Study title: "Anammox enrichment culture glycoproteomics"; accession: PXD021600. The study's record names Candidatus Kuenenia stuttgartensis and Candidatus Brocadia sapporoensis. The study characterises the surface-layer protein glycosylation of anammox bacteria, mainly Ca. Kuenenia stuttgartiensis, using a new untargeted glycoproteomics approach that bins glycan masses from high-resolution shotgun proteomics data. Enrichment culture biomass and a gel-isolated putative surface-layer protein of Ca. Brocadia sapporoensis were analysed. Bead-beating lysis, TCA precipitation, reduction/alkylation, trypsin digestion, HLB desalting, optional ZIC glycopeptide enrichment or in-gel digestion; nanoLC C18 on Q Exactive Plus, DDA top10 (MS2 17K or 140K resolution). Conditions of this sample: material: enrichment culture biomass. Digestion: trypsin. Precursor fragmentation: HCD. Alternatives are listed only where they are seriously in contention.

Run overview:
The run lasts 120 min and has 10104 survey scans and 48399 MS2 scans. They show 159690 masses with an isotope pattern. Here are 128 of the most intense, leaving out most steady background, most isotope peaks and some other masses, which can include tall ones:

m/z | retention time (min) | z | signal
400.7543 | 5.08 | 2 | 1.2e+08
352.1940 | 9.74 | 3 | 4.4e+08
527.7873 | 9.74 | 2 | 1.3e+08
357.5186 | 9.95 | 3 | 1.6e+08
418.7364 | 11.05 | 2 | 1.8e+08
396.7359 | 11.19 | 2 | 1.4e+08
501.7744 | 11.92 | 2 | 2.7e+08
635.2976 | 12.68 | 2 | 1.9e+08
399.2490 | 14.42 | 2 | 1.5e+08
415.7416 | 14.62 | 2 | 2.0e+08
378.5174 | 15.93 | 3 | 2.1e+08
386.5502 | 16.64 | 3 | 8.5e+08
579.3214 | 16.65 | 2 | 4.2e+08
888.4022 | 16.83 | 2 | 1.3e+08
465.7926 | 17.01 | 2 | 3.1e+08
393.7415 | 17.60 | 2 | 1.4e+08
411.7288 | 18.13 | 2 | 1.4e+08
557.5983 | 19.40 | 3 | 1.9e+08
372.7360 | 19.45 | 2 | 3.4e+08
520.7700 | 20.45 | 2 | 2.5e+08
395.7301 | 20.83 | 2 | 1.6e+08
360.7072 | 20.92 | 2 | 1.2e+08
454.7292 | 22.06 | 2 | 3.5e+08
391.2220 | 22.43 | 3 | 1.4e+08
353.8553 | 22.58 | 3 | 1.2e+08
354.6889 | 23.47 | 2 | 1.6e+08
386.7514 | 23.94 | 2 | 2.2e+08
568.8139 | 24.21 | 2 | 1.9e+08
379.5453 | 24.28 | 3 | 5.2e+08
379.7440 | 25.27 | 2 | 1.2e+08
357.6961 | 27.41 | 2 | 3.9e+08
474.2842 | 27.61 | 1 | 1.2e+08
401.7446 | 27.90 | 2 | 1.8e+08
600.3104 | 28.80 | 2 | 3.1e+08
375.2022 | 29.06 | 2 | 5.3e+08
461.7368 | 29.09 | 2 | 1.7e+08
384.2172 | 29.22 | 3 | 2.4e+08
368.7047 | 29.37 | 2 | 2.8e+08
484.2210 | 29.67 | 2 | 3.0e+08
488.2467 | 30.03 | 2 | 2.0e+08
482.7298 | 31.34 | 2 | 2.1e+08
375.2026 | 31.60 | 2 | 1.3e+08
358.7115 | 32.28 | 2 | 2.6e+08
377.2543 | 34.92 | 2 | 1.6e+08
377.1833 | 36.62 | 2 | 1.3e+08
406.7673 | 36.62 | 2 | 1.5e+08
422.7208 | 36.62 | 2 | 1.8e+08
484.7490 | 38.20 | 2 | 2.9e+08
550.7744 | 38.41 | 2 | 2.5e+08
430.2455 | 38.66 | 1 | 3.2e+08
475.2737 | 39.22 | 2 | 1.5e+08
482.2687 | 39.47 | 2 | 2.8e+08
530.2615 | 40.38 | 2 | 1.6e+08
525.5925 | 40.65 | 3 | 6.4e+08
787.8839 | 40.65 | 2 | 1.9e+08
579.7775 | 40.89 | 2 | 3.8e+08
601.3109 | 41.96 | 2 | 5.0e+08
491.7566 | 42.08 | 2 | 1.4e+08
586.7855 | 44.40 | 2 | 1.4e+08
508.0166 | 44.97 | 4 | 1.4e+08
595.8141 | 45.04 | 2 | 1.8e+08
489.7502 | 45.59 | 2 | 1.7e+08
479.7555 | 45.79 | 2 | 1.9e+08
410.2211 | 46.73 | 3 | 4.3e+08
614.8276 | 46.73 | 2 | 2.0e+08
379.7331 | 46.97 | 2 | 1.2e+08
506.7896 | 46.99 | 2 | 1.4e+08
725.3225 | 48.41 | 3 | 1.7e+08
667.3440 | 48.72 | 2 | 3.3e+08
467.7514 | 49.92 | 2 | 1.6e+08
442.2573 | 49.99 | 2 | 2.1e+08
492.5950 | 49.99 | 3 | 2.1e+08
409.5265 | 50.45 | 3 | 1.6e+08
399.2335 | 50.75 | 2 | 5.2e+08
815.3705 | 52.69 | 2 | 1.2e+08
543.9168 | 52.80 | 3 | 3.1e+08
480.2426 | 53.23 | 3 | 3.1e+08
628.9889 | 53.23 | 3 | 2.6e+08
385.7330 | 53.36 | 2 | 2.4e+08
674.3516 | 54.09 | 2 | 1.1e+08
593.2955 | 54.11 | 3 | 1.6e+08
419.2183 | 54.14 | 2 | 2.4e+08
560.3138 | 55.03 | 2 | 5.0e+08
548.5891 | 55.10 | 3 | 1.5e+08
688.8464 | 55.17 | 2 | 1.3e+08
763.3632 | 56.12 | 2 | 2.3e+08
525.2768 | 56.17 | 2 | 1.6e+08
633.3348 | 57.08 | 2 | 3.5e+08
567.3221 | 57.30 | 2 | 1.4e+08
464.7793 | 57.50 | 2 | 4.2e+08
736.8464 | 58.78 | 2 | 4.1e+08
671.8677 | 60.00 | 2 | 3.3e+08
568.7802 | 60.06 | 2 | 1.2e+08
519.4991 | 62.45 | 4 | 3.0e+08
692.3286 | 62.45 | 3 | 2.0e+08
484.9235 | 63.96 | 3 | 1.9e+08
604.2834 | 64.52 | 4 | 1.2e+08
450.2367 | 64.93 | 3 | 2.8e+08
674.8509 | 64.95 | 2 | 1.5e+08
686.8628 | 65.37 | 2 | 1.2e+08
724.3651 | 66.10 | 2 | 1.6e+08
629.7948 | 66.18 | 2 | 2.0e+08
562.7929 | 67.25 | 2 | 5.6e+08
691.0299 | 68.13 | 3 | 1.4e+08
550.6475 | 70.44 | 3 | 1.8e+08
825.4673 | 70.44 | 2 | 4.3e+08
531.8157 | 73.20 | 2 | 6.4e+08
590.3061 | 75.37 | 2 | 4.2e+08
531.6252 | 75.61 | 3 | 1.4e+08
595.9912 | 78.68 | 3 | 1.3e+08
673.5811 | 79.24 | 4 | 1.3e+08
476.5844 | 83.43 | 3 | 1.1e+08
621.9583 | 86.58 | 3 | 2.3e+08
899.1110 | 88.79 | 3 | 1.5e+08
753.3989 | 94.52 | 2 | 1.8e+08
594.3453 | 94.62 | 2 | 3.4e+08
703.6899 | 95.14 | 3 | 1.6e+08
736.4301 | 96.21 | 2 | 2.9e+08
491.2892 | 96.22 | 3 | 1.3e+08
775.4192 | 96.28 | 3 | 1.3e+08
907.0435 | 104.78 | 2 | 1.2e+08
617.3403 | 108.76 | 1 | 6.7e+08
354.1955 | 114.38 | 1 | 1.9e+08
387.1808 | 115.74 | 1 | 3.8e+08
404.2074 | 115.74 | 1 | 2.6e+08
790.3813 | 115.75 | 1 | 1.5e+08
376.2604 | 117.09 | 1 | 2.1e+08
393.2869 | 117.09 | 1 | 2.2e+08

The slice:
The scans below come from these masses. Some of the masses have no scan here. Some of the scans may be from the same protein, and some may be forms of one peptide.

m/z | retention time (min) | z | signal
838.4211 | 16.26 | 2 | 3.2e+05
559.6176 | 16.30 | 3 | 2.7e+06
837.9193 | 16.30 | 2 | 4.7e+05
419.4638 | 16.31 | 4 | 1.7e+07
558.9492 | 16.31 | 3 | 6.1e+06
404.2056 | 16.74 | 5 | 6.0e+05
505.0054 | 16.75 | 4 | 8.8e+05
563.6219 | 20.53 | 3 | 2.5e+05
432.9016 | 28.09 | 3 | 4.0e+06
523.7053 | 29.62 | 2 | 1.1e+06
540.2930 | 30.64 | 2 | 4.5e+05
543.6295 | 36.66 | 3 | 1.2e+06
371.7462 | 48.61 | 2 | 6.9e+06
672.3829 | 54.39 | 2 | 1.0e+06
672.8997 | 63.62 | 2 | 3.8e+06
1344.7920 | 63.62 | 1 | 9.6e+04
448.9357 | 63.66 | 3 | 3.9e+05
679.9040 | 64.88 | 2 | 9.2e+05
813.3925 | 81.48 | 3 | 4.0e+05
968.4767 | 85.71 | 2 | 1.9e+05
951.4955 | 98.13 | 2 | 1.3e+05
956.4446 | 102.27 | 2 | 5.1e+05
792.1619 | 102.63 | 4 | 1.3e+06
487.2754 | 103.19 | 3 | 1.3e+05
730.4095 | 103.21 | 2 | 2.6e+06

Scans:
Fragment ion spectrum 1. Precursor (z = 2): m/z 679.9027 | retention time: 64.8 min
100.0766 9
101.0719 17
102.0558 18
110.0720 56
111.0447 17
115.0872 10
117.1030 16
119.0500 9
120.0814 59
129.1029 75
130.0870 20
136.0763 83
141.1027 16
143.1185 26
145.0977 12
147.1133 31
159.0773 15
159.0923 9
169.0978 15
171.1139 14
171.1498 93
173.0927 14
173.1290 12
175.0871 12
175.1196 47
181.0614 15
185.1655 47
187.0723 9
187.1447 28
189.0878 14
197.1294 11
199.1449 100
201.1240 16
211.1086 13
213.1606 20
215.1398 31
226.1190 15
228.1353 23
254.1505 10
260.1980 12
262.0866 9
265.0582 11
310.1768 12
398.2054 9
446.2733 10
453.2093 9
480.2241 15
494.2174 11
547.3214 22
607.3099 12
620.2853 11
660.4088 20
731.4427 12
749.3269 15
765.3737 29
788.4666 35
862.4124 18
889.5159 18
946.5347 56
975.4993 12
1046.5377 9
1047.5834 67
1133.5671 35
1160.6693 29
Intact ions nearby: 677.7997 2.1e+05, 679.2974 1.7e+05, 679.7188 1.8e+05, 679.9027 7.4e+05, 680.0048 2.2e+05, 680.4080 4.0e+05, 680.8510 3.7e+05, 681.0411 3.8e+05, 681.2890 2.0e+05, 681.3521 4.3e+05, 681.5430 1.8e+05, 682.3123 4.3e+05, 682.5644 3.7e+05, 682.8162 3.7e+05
Assignments: 446.2733 -> y4; 547.3214 -> y5; 660.4088 -> y6; 731.4427 -> y7; 788.4666 -> y8; 889.5159 -> y9; 946.5347 -> y10; 1047.5834 -> y11; 1160.6693 -> y12; 199.1449 -> b2; 171.1498 -> a2
Hits:
* VVITGTGAITSLGR[+14.0157]	about even

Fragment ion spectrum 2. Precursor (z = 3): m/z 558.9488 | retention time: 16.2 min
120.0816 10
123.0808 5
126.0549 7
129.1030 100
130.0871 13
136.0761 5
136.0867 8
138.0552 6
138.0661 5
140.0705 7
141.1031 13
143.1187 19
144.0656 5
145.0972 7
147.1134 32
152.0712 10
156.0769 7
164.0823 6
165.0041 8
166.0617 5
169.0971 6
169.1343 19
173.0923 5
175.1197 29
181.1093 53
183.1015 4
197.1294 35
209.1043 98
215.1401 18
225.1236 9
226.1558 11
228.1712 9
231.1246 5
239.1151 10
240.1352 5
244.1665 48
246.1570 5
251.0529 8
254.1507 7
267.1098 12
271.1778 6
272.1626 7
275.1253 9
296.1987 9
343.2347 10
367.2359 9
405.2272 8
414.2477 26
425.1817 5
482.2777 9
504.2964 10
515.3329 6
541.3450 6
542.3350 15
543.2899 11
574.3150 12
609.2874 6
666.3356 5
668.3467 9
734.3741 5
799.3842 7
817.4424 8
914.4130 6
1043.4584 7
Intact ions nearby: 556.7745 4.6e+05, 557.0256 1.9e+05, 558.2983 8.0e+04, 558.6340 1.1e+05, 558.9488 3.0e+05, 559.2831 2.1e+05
Assignments: 147.1134 -> y1; 244.1665 -> y2; 482.2777 -> y4; 668.3467 -> y6; 799.3842 -> y7; 914.4130 -> y8; 1043.4584 -> y9; 209.1043 -> b2; 405.2272 -> b4; 504.2964 -> b5; 129.1030 -> y1-H2O; 130.0871 -> y1-NH3; 226.1558 -> y2-H2O; 181.1093 -> a2; 296.1987 -> int PVV; 367.2359 -> int APVV; 425.1817 -> int ADTH
Hits:
* HAPVVKEDMADTHPK	almost certain

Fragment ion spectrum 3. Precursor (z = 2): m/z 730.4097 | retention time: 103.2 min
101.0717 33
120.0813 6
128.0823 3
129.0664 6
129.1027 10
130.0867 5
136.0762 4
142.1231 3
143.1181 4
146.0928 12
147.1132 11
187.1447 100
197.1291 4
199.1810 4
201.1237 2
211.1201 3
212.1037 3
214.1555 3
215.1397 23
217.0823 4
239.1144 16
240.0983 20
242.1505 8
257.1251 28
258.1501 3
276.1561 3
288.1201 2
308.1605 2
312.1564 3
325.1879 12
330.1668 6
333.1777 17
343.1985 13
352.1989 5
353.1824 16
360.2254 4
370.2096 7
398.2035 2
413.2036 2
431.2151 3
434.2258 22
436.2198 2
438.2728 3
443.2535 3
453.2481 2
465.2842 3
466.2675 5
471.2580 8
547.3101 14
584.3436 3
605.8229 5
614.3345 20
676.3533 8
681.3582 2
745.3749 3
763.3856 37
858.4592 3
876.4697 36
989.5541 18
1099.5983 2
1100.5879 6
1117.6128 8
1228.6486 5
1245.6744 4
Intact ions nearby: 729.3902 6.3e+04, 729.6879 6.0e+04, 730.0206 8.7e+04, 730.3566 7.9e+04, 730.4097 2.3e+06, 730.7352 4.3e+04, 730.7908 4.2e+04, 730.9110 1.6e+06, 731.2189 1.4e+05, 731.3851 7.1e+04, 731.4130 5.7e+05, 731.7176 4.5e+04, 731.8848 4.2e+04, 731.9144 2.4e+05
Assignments: 147.1132 -> y1; 276.1561 -> y2; 333.1777 -> y3; 434.2258 -> y4; 547.3101 -> y5; 676.3533 -> y6; 763.3856 -> y7; 876.4697 -> y8; 989.5541 -> y9; 1117.6128 -> y10; 1245.6744 -> y11; 215.1397 -> b2; 343.1985 -> b3; 471.2580 -> b4; 584.3436 -> b5; 129.1027 -> y1-H2O; 130.0867 -> y1-NH3; 330.1668 -> y6-NH3²⁺; 745.3749 -> y7-H2O; 858.4592 -> y8-H2O; 1099.5983 -> y10-H2O; 1100.5879 -> y10-NH3; 1228.6486 -> y11-NH3; 614.3345 -> y11-H2O²⁺; 197.1291 -> b2-H2O; 325.1879 -> b3-H2O; 453.2481 -> b4-H2O; 187.1447 -> a2; 201.1237 -> int IS; 214.1555 -> int IQ-CO; 217.0823 -> int SE; 242.1505 -> int IQ; 257.1251 -> int QQ; 288.1201 -> int TGE; 370.2096 -> int IQQ; 431.2151 -> int SELT; 443.2535 -> int IISE; 101.0717 -> immonium Q
Hits:
* TIQQIISELTGEK	more likely than not
* TIQQIISEITGEK	less likely
Mass alone cannot separate the I and L versions.

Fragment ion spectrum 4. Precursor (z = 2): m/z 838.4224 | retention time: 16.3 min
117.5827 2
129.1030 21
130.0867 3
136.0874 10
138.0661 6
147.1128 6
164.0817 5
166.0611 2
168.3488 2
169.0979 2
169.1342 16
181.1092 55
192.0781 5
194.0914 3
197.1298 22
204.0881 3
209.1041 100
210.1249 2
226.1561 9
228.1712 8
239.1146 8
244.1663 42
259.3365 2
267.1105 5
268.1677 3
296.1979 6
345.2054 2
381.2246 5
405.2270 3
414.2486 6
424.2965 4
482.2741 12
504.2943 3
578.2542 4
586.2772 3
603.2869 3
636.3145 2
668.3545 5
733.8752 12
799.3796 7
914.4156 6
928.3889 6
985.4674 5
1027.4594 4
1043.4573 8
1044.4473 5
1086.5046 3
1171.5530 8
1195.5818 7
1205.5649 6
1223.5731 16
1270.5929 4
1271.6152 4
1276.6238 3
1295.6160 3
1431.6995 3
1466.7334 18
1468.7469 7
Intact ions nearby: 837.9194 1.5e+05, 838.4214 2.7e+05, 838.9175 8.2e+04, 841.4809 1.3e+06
Assignments: 147.1128 -> y1; 244.1663 -> y2; 381.2246 -> y3; 482.2741 -> y4; 799.3796 -> y7; 914.4156 -> y8; 1043.4573 -> y9; 1171.5530 -> y10; 586.2772 -> y10²⁺; 1466.7334 -> y13; 733.8752 -> y13²⁺; 209.1041 -> b2; 405.2270 -> b4; 504.2943 -> b5; 129.1030 -> y1-H2O; 130.0867 -> y1-NH3; 226.1561 -> y2-H2O; 181.1092 -> a2; 169.0979 -> int AP; 169.1342 -> int PV-CO; 197.1298 -> int PV; 228.1712 -> int VK; 239.1146 -> int TH; 268.1677 -> int APV; 296.1979 -> int PVV; 424.2965 -> int PVVK
Hits:
* HAPVVKEDMADTHPK selected as M+1	almost certain

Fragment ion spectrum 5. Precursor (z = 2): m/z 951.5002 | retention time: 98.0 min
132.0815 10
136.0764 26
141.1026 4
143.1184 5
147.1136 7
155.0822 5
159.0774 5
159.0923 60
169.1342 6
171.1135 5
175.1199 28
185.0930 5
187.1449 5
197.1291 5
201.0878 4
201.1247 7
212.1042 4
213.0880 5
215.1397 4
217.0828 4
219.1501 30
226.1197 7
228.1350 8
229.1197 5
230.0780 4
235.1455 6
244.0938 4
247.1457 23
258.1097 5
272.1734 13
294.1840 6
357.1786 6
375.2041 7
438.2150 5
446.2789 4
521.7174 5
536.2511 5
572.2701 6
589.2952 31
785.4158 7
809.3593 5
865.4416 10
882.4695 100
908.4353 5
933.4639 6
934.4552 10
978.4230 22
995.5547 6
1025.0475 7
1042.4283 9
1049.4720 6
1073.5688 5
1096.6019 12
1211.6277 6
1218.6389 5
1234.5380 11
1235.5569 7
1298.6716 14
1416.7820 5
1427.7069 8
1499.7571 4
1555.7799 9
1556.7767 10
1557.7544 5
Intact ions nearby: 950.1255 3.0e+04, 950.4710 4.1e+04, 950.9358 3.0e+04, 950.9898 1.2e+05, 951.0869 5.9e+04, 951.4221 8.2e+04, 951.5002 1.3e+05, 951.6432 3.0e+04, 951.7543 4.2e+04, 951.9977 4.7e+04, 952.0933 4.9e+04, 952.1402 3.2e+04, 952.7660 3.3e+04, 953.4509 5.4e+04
Assignments: 175.1199 -> y1; 589.2952 -> y4; 785.4158 -> y6; 882.4695 -> y7; 995.5547 -> y8; 1096.6019 -> y9; 1211.6277 -> y10; 1298.6716 -> y11; 1427.7069 -> y12; 247.1457 -> b2; 572.2701 -> y4-NH3; 865.4416 -> y7-NH3; 219.1501 -> a2; 169.1342 -> int PV-CO; 187.1449 -> int TL-CO; 197.1291 -> int PV; 201.0878 -> int AE; 215.1397 -> int TL; 217.0828 -> int ES; 228.1350 -> int VGA; 258.1097 -> int GAE; 294.1840 -> int PPV; 357.1786 -> int VGAE; 159.0923 -> immonium W
Hits:
* FVVGAESDTLPPVPMWR selected as M+1	highly likely

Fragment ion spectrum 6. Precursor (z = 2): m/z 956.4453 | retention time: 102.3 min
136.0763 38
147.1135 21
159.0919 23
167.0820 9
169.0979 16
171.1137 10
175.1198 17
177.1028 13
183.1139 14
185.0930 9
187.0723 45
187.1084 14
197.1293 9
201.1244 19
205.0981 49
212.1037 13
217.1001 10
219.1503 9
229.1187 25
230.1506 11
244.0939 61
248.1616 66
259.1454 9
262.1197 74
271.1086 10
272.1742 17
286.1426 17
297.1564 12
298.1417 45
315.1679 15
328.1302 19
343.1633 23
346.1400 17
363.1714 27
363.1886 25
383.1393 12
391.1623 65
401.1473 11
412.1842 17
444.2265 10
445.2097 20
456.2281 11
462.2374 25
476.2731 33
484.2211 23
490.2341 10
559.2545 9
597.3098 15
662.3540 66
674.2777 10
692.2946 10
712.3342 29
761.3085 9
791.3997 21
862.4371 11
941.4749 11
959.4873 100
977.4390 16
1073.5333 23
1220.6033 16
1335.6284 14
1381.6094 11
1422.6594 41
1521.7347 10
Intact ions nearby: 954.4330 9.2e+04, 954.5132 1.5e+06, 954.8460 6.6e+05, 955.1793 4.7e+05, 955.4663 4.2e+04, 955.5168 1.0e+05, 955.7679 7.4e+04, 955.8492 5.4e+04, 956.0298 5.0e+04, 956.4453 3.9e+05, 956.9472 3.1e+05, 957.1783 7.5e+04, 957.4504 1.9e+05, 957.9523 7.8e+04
Assignments: 147.1135 -> y1; 248.1616 -> y2; 363.1886 -> y3; 476.2731 -> y4; 662.3540 -> y5; 791.3997 -> y6; 862.4371 -> y7; 959.4873 -> y8; 1073.5333 -> y9; 1220.6033 -> y10; 1335.6284 -> y11; 1422.6594 -> y12; 1521.7347 -> y13; 205.0981 -> b2; 262.1197 -> b3; 391.1623 -> b4; 490.2341 -> b5; 692.2946 -> b7; 230.1506 -> y2-H2O; 941.4749 -> y8-H2O; 559.2545 -> b6-H2O; 674.2777 -> b7-H2O; 177.1028 -> a2; 462.2374 -> a5; 169.0979 -> int PA; 187.0723 -> int GE; 187.1084 -> int VS; 201.1244 -> int EV-CO; 212.1037 -> int NP; 229.1187 -> int EV; 244.0939 -> int GGE; 286.1426 -> int GEV; 298.1417 -> int PAE; 343.1633 -> int GGEV; 412.1842 -> int NPAE; 484.2211 -> int PAEW; 597.3098 -> int PAEWL; 712.3342 -> int PAEWLD; 159.0919 -> immonium W
Hits:
* FGGEVSDFNPAEWLDTK	almost certain

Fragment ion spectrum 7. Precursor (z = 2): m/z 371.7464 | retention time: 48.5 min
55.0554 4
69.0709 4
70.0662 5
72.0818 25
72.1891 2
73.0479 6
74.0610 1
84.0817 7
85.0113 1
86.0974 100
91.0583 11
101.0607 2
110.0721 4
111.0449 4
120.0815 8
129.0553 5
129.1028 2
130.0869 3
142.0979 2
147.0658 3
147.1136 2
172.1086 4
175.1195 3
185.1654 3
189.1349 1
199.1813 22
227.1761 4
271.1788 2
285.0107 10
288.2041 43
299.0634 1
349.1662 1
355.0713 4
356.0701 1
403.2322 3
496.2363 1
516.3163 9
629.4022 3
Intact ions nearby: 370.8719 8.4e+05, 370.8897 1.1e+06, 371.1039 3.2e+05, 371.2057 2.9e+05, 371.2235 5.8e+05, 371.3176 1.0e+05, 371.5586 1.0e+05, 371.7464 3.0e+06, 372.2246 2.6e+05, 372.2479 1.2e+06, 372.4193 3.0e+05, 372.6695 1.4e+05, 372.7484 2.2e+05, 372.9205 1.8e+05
Assignments: no assignments
Hits: no confident match

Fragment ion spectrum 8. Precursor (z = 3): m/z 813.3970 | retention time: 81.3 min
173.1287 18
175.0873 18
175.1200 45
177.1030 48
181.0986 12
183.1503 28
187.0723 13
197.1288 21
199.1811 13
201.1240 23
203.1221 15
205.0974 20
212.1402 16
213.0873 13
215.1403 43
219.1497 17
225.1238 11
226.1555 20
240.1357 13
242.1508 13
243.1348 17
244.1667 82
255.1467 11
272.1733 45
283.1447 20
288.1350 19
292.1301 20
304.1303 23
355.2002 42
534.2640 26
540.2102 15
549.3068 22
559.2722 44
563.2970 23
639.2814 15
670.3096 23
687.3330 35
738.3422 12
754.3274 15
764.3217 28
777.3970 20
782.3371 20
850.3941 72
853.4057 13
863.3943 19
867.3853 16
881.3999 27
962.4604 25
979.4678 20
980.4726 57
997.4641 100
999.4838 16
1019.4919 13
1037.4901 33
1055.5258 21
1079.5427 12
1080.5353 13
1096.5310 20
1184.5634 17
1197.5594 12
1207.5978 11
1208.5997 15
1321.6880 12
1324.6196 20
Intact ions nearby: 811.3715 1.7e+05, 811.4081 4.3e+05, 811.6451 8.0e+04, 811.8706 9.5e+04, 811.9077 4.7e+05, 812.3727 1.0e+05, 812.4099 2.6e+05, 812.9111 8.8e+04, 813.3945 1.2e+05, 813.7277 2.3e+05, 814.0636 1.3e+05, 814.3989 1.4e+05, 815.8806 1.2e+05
Assignments: 244.1667 -> y2; 559.2722 -> y5; 687.3330 -> y6; 850.3941 -> y7; 997.4641 -> y8; 1096.5310 -> y9; 243.1348 -> b2; 782.3371 -> b7; 881.3999 -> b8; 980.4726 -> b9; 1037.4901 -> b10; 1184.5634 -> b11; 226.1555 -> y2-H2O; 355.2002 -> y3-H2O; 670.3096 -> y6-NH3; 225.1238 -> b2-H2O; 764.3217 -> b7-H2O; 863.3943 -> b8-H2O; 962.4604 -> b9-H2O; 1019.4919 -> b10-H2O; 1324.6196 -> b13-H2O; 215.1403 -> a2; 853.4057 -> a8; 173.1287 -> int TV-CO; 177.1030 -> int GF-CO; 187.0723 -> int GE; 201.1240 -> int TV; 205.0974 -> int GF; 292.1301 -> int YQ
Hits:
* ELGESHEVVGFGTVFYQGEEPK	highly likely

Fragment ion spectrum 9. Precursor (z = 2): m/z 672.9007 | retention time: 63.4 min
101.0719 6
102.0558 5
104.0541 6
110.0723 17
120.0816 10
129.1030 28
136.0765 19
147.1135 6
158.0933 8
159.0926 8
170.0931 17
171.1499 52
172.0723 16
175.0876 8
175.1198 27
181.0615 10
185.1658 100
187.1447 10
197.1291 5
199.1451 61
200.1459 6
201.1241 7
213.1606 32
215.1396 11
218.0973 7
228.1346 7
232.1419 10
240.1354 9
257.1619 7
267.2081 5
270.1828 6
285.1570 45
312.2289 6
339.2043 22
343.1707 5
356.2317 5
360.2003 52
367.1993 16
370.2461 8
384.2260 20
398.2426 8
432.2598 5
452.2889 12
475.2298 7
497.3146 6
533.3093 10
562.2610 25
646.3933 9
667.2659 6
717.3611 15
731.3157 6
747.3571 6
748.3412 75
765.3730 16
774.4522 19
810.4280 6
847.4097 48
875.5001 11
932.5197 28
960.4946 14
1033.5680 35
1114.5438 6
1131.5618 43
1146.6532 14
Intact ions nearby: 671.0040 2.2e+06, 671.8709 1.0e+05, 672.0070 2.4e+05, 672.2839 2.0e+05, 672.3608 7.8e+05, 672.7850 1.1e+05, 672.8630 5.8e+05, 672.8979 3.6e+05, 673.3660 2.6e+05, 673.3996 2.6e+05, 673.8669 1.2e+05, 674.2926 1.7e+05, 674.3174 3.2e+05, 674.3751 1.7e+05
Assignments: 175.1198 -> y1; 232.1419 -> y2; 432.2598 -> y4; 533.3093 -> y5; 646.3933 -> y6; 774.4522 -> y8; 875.5001 -> y9; 932.5197 -> y10; 1033.5680 -> y11; 1146.6532 -> y12; 199.1451 -> b2; 312.2289 -> b3; 158.0933 -> y1-NH3; 452.2889 -> b5-H2O; 171.1499 -> a2; 200.1459 -> b2 M+1
Hits:
* VVITGTGAITSLGR	almost certain

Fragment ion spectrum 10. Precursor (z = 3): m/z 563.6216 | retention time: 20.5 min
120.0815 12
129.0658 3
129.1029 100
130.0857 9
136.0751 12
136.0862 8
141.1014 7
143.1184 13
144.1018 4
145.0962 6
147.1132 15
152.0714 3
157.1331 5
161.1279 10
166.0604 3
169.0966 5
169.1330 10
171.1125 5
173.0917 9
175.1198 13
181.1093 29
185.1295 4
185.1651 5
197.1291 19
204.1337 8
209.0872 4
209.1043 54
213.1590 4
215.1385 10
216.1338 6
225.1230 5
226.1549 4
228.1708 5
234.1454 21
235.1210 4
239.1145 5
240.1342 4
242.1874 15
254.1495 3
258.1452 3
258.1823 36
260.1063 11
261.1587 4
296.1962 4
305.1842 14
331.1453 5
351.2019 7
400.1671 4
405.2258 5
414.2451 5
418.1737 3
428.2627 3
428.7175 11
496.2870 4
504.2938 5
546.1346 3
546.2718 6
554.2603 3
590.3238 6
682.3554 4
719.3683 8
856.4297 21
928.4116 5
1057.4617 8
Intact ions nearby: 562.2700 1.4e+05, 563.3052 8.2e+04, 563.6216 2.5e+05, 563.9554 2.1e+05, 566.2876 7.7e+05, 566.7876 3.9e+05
Assignments: no assignments
Hits: not identified

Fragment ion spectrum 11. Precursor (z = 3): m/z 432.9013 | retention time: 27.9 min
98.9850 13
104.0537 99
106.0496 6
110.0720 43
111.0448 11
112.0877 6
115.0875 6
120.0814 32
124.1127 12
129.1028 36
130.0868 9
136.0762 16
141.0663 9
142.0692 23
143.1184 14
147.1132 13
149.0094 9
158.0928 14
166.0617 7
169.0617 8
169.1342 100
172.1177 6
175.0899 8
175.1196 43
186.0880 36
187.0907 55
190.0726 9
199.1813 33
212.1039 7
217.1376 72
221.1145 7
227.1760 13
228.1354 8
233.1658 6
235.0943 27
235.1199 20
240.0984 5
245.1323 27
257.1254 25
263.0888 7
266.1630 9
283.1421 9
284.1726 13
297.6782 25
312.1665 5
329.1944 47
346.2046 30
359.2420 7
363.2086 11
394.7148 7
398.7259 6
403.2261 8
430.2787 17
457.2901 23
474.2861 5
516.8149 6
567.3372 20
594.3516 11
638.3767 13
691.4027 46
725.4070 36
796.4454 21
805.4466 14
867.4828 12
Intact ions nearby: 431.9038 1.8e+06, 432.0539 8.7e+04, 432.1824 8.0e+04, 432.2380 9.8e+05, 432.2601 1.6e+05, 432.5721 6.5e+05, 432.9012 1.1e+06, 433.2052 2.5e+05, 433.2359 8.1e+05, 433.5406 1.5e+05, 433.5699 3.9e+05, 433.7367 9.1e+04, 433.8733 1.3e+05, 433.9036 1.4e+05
Assignments: 175.1196 -> y1; 359.2420 -> y3; 430.2787 -> y4; 567.3372 -> y5; 284.1726 -> y5²⁺; 638.3767 -> y6; 725.4070 -> y7; 363.2086 -> y7²⁺; 796.4454 -> y8; 398.7259 -> y8²⁺; 867.4828 -> y9; 245.1323 -> b2; 158.0928 -> y1-NH3; 217.1376 -> a2; 257.1254 -> int ANA; 104.0537 -> immonium M; 110.0720 -> immonium H; 112.0877 -> immonium R-NH3
Hits:
* LMANAASAHAAIR	almost certain
Likely co-fragmented peptide: MMLINPHKPGR/3 at m/z 431.90, with 263.0888 -> b2; 329.1944 -> y3; 457.2901 -> y4; 594.3516 -> y5; 691.4027 -> y6; 805.4466 -> y7

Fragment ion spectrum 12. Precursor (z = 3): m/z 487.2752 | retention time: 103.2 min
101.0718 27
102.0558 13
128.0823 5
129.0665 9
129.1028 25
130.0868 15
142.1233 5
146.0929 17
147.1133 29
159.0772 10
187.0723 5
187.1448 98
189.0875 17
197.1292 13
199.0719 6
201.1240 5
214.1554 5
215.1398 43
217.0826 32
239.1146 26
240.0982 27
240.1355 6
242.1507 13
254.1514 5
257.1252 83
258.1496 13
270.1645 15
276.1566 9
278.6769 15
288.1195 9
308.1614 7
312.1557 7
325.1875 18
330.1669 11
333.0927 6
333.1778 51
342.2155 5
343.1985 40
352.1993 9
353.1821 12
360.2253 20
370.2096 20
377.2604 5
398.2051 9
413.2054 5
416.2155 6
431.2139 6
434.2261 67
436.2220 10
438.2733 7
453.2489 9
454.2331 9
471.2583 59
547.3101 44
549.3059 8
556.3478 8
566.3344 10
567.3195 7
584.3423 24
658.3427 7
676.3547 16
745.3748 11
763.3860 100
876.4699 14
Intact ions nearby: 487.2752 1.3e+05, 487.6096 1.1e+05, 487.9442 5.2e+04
Assignments: 147.1133 -> y1; 276.1566 -> y2; 333.1778 -> y3; 434.2261 -> y4; 547.3101 -> y5; 676.3547 -> y6; 763.3860 -> y7; 876.4699 -> y8; 215.1398 -> b2; 343.1985 -> b3; 471.2583 -> b4; 584.3423 -> b5; 129.1028 -> y1-H2O; 130.0868 -> y1-NH3; 416.2155 -> y4-H2O; 658.3427 -> y6-H2O; 330.1669 -> y6-NH3²⁺; 745.3748 -> y7-H2O; 197.1292 -> b2-H2O; 325.1875 -> b3-H2O; 453.2489 -> b4-H2O; 454.2331 -> b4-NH3; 566.3344 -> b5-H2O; 567.3195 -> b5-NH3; 187.1448 -> a2; 556.3478 -> a5; 159.0772 -> int TG; 187.0723 -> int GE; 189.0875 -> int SE-CO; 199.0719 -> int SE-H2O; 201.1240 -> int IS; 214.1554 -> int IQ-CO; 217.0826 -> int SE; 242.1507 -> int IQ; 257.1252 -> int QQ; 288.1195 -> int TGE; 370.2096 -> int IQQ; 431.2139 -> int SELT; 101.0718 -> immonium Q; 102.0558 -> immonium E
Hits:
* TIQQIISELTGEK	more likely than not
* TIQQIISEITGEK	less likely
Mass alone cannot separate the I and L versions.

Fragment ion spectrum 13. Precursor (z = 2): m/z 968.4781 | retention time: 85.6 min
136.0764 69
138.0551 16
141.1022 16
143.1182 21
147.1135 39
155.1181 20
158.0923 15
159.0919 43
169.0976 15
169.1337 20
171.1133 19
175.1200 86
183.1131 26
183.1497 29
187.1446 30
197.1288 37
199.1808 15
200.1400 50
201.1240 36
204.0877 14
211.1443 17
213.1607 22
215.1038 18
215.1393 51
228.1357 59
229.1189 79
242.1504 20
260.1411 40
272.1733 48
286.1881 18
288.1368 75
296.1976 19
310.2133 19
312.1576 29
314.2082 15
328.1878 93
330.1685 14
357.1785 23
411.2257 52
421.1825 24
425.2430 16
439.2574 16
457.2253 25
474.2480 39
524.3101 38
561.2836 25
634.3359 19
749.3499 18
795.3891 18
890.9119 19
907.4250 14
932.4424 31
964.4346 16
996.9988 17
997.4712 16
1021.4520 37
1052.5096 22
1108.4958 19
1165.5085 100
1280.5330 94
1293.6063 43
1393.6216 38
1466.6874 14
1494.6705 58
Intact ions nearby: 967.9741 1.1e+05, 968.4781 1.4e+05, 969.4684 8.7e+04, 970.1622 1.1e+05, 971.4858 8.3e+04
Assignments: no assignments
Hits: unassigned

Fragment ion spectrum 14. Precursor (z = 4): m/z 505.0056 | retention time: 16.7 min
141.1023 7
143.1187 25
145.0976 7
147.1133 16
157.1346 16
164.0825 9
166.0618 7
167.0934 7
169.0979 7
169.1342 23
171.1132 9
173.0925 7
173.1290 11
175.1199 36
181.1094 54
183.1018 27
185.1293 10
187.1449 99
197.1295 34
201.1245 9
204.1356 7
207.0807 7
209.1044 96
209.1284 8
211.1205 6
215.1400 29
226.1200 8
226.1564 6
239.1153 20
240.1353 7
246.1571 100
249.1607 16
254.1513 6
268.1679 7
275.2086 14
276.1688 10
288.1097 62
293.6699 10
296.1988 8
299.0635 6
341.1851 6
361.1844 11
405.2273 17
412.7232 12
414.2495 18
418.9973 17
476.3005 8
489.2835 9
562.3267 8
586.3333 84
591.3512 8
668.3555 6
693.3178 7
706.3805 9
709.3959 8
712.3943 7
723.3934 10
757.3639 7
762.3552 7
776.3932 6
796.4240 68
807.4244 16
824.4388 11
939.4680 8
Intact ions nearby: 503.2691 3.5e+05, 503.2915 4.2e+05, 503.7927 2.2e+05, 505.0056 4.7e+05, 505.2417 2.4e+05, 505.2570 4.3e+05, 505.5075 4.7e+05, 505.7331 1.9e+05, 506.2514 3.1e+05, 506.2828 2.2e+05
Compared with scan 2, the neutral mass is about 342.17 Da heavier. Recurring here: that scan's b2 and b4. Shifted by that mass: that scan's y1 to 489.2835 (y4 here), y2 to 586.3333 (y5 here), y4 to 824.4388 (y7 here).
Assignments: 175.1199 -> y1; 246.1571 -> y2; 361.1844 -> y3; 489.2835 -> y4; 586.3333 -> y5; 293.6699 -> y5²⁺; 723.3934 -> y6; 824.4388 -> y7; 412.7232 -> y7²⁺; 939.4680 -> y8; 693.3178 -> y12²⁺; 757.3639 -> y13²⁺; 209.1044 -> b2; 405.2273 -> b4; 181.1094 -> a2; 268.1679 -> int APV; 296.1988 -> int PVV; 341.1851 -> int PKD
Hits:
* HAPVVKEDMADTHPKDAR	almost certain

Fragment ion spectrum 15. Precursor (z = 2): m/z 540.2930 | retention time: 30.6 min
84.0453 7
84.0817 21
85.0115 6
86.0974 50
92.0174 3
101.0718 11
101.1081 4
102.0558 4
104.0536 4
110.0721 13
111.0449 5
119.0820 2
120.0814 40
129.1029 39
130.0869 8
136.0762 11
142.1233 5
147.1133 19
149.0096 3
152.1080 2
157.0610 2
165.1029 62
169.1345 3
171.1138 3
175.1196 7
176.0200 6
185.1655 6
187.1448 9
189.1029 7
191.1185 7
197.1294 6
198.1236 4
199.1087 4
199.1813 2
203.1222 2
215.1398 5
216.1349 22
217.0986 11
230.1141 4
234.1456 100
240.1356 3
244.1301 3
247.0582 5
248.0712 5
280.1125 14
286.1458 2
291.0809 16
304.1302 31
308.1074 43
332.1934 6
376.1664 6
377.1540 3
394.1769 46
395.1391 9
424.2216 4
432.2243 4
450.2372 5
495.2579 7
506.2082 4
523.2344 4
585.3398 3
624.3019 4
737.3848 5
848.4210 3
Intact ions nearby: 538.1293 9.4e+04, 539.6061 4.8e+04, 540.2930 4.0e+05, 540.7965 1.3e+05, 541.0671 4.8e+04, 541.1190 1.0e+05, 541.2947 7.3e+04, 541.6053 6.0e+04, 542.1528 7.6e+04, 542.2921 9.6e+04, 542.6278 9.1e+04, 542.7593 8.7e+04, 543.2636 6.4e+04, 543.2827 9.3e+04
Assignments: 147.1133 -> y1; 332.1934 -> y3; 495.2579 -> y4; 624.3019 -> y5; 737.3848 -> y6; 215.1398 -> b2; 129.1029 -> y1-H2O; 130.0869 -> y1-NH3; 848.4210 -> y7-NH3; 424.2216 -> y7-H2O²⁺; 197.1294 -> b2-H2O; 187.1448 -> a2; 84.0453 -> immonium E-H2O; 84.0817 -> immonium K-NH3; 86.0974 -> immonium L/I; 101.0718 -> immonium Q; 101.1081 -> immonium K; 102.0558 -> immonium E; 136.0762 -> immonium Y
Hits:
* LTQLEYGQK	almost certain

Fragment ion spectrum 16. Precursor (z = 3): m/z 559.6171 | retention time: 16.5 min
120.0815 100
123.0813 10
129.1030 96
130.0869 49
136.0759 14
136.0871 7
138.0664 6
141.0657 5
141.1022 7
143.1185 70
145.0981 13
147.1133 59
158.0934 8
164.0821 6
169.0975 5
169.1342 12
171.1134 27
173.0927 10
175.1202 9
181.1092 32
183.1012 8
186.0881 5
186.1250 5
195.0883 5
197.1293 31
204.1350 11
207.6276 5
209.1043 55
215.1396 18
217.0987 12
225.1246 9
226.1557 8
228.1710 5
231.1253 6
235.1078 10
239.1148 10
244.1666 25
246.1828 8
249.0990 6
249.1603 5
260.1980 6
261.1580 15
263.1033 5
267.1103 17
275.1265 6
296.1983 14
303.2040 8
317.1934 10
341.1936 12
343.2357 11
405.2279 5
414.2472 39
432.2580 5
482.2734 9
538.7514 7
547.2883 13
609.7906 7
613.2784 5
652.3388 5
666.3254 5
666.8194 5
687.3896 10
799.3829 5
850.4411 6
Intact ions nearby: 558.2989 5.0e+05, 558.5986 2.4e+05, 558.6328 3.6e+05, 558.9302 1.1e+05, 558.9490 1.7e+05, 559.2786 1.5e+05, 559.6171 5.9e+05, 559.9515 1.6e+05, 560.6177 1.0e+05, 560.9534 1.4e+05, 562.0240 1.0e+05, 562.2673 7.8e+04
Assignments: 147.1133 -> y1; 244.1666 -> y2; 482.2734 -> y4; 799.3829 -> y7; 209.1043 -> b2; 405.2279 -> b4; 129.1030 -> y1-H2O; 130.0869 -> y1-NH3; 226.1557 -> y2-H2O; 181.1092 -> a2; 296.1983 -> int PVV
Hits:
* HAPVVKEDMADTHPK selected as M+2	more likely than not

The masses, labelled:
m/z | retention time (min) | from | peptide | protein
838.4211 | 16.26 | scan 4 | HAPVVKEDMADTHPK selected as M+1 | hao
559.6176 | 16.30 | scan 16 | HAPVVKEDMADTHPK selected as M+2 (uncertain) | hao, if the peptide is right
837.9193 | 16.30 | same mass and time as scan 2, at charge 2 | HAPVVKEDMADTHPK | hao
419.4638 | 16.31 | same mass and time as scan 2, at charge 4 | HAPVVKEDMADTHPK | hao
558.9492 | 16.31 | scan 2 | HAPVVKEDMADTHPK | hao
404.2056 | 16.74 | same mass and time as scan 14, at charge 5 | HAPVVKEDMADTHPKDAR | hao
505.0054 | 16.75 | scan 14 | HAPVVKEDMADTHPKDAR | hao
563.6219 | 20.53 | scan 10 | no label | -
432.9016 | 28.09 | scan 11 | LMANAASAHAAIR | fabF
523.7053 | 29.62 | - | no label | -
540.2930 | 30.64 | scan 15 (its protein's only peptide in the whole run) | LTQLEYGQK | Exported protein (Q1Q0L6) (rests on one peptide)
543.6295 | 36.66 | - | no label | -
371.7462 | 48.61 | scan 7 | no label | -
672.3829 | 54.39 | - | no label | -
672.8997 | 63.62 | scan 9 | VVITGTGAITSLGR | fabF
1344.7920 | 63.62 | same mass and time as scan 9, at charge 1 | VVITGTGAITSLGR | fabF
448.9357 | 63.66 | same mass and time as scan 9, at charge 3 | VVITGTGAITSLGR | fabF
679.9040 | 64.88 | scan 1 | VVITGTGAITSLGR[+14.0157] (uncertain) | fabF, if the peptide is right
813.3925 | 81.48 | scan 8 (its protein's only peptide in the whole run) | ELGESHEVVGFGTVFYQGEEPK | PPC domain-containing protein (Q1PXL8) (rests on one peptide)
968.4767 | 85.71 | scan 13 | no label | -
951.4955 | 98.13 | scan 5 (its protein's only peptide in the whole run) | FVVGAESDTLPPVPMWR selected as M+1 | PPC domain-containing protein (Q1PXL8) (rests on one peptide)
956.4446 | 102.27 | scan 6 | FGGEVSDFNPAEWLDTK | fabF
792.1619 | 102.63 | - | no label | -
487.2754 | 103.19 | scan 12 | TIQQIISELTGEK (I or L uncertain) | hao
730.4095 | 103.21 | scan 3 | TIQQIISELTGEK (I or L uncertain) | hao

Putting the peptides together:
- Scans 2, 3, 4, 12 and 14: 3 peptides of Putative hydroxylamine oxidoreductase hao (hao, Q1Q7J1, Kuenenia stuttgartiensis). These scans cover residues 102-132 of its 591 residues. Scan 16 may belong here too.
- Scans 5 and 8: 2 peptides of PPC domain-containing protein (KsCSTR_41640, Q1PXL8, Kuenenia stuttgartiensis). These scans cover residues 51-89 of its 145 residues.
- Scans 6, 9 and 11: 3 peptides of 3-oxoacyl-[acyl-carrier-protein] synthase 2 (fabF, Q1PYH6, Kuenenia stuttgartiensis). These scans cover residues 7-20, 51-67 and 139-151 of its 414 residues. Scan 1 may belong here too.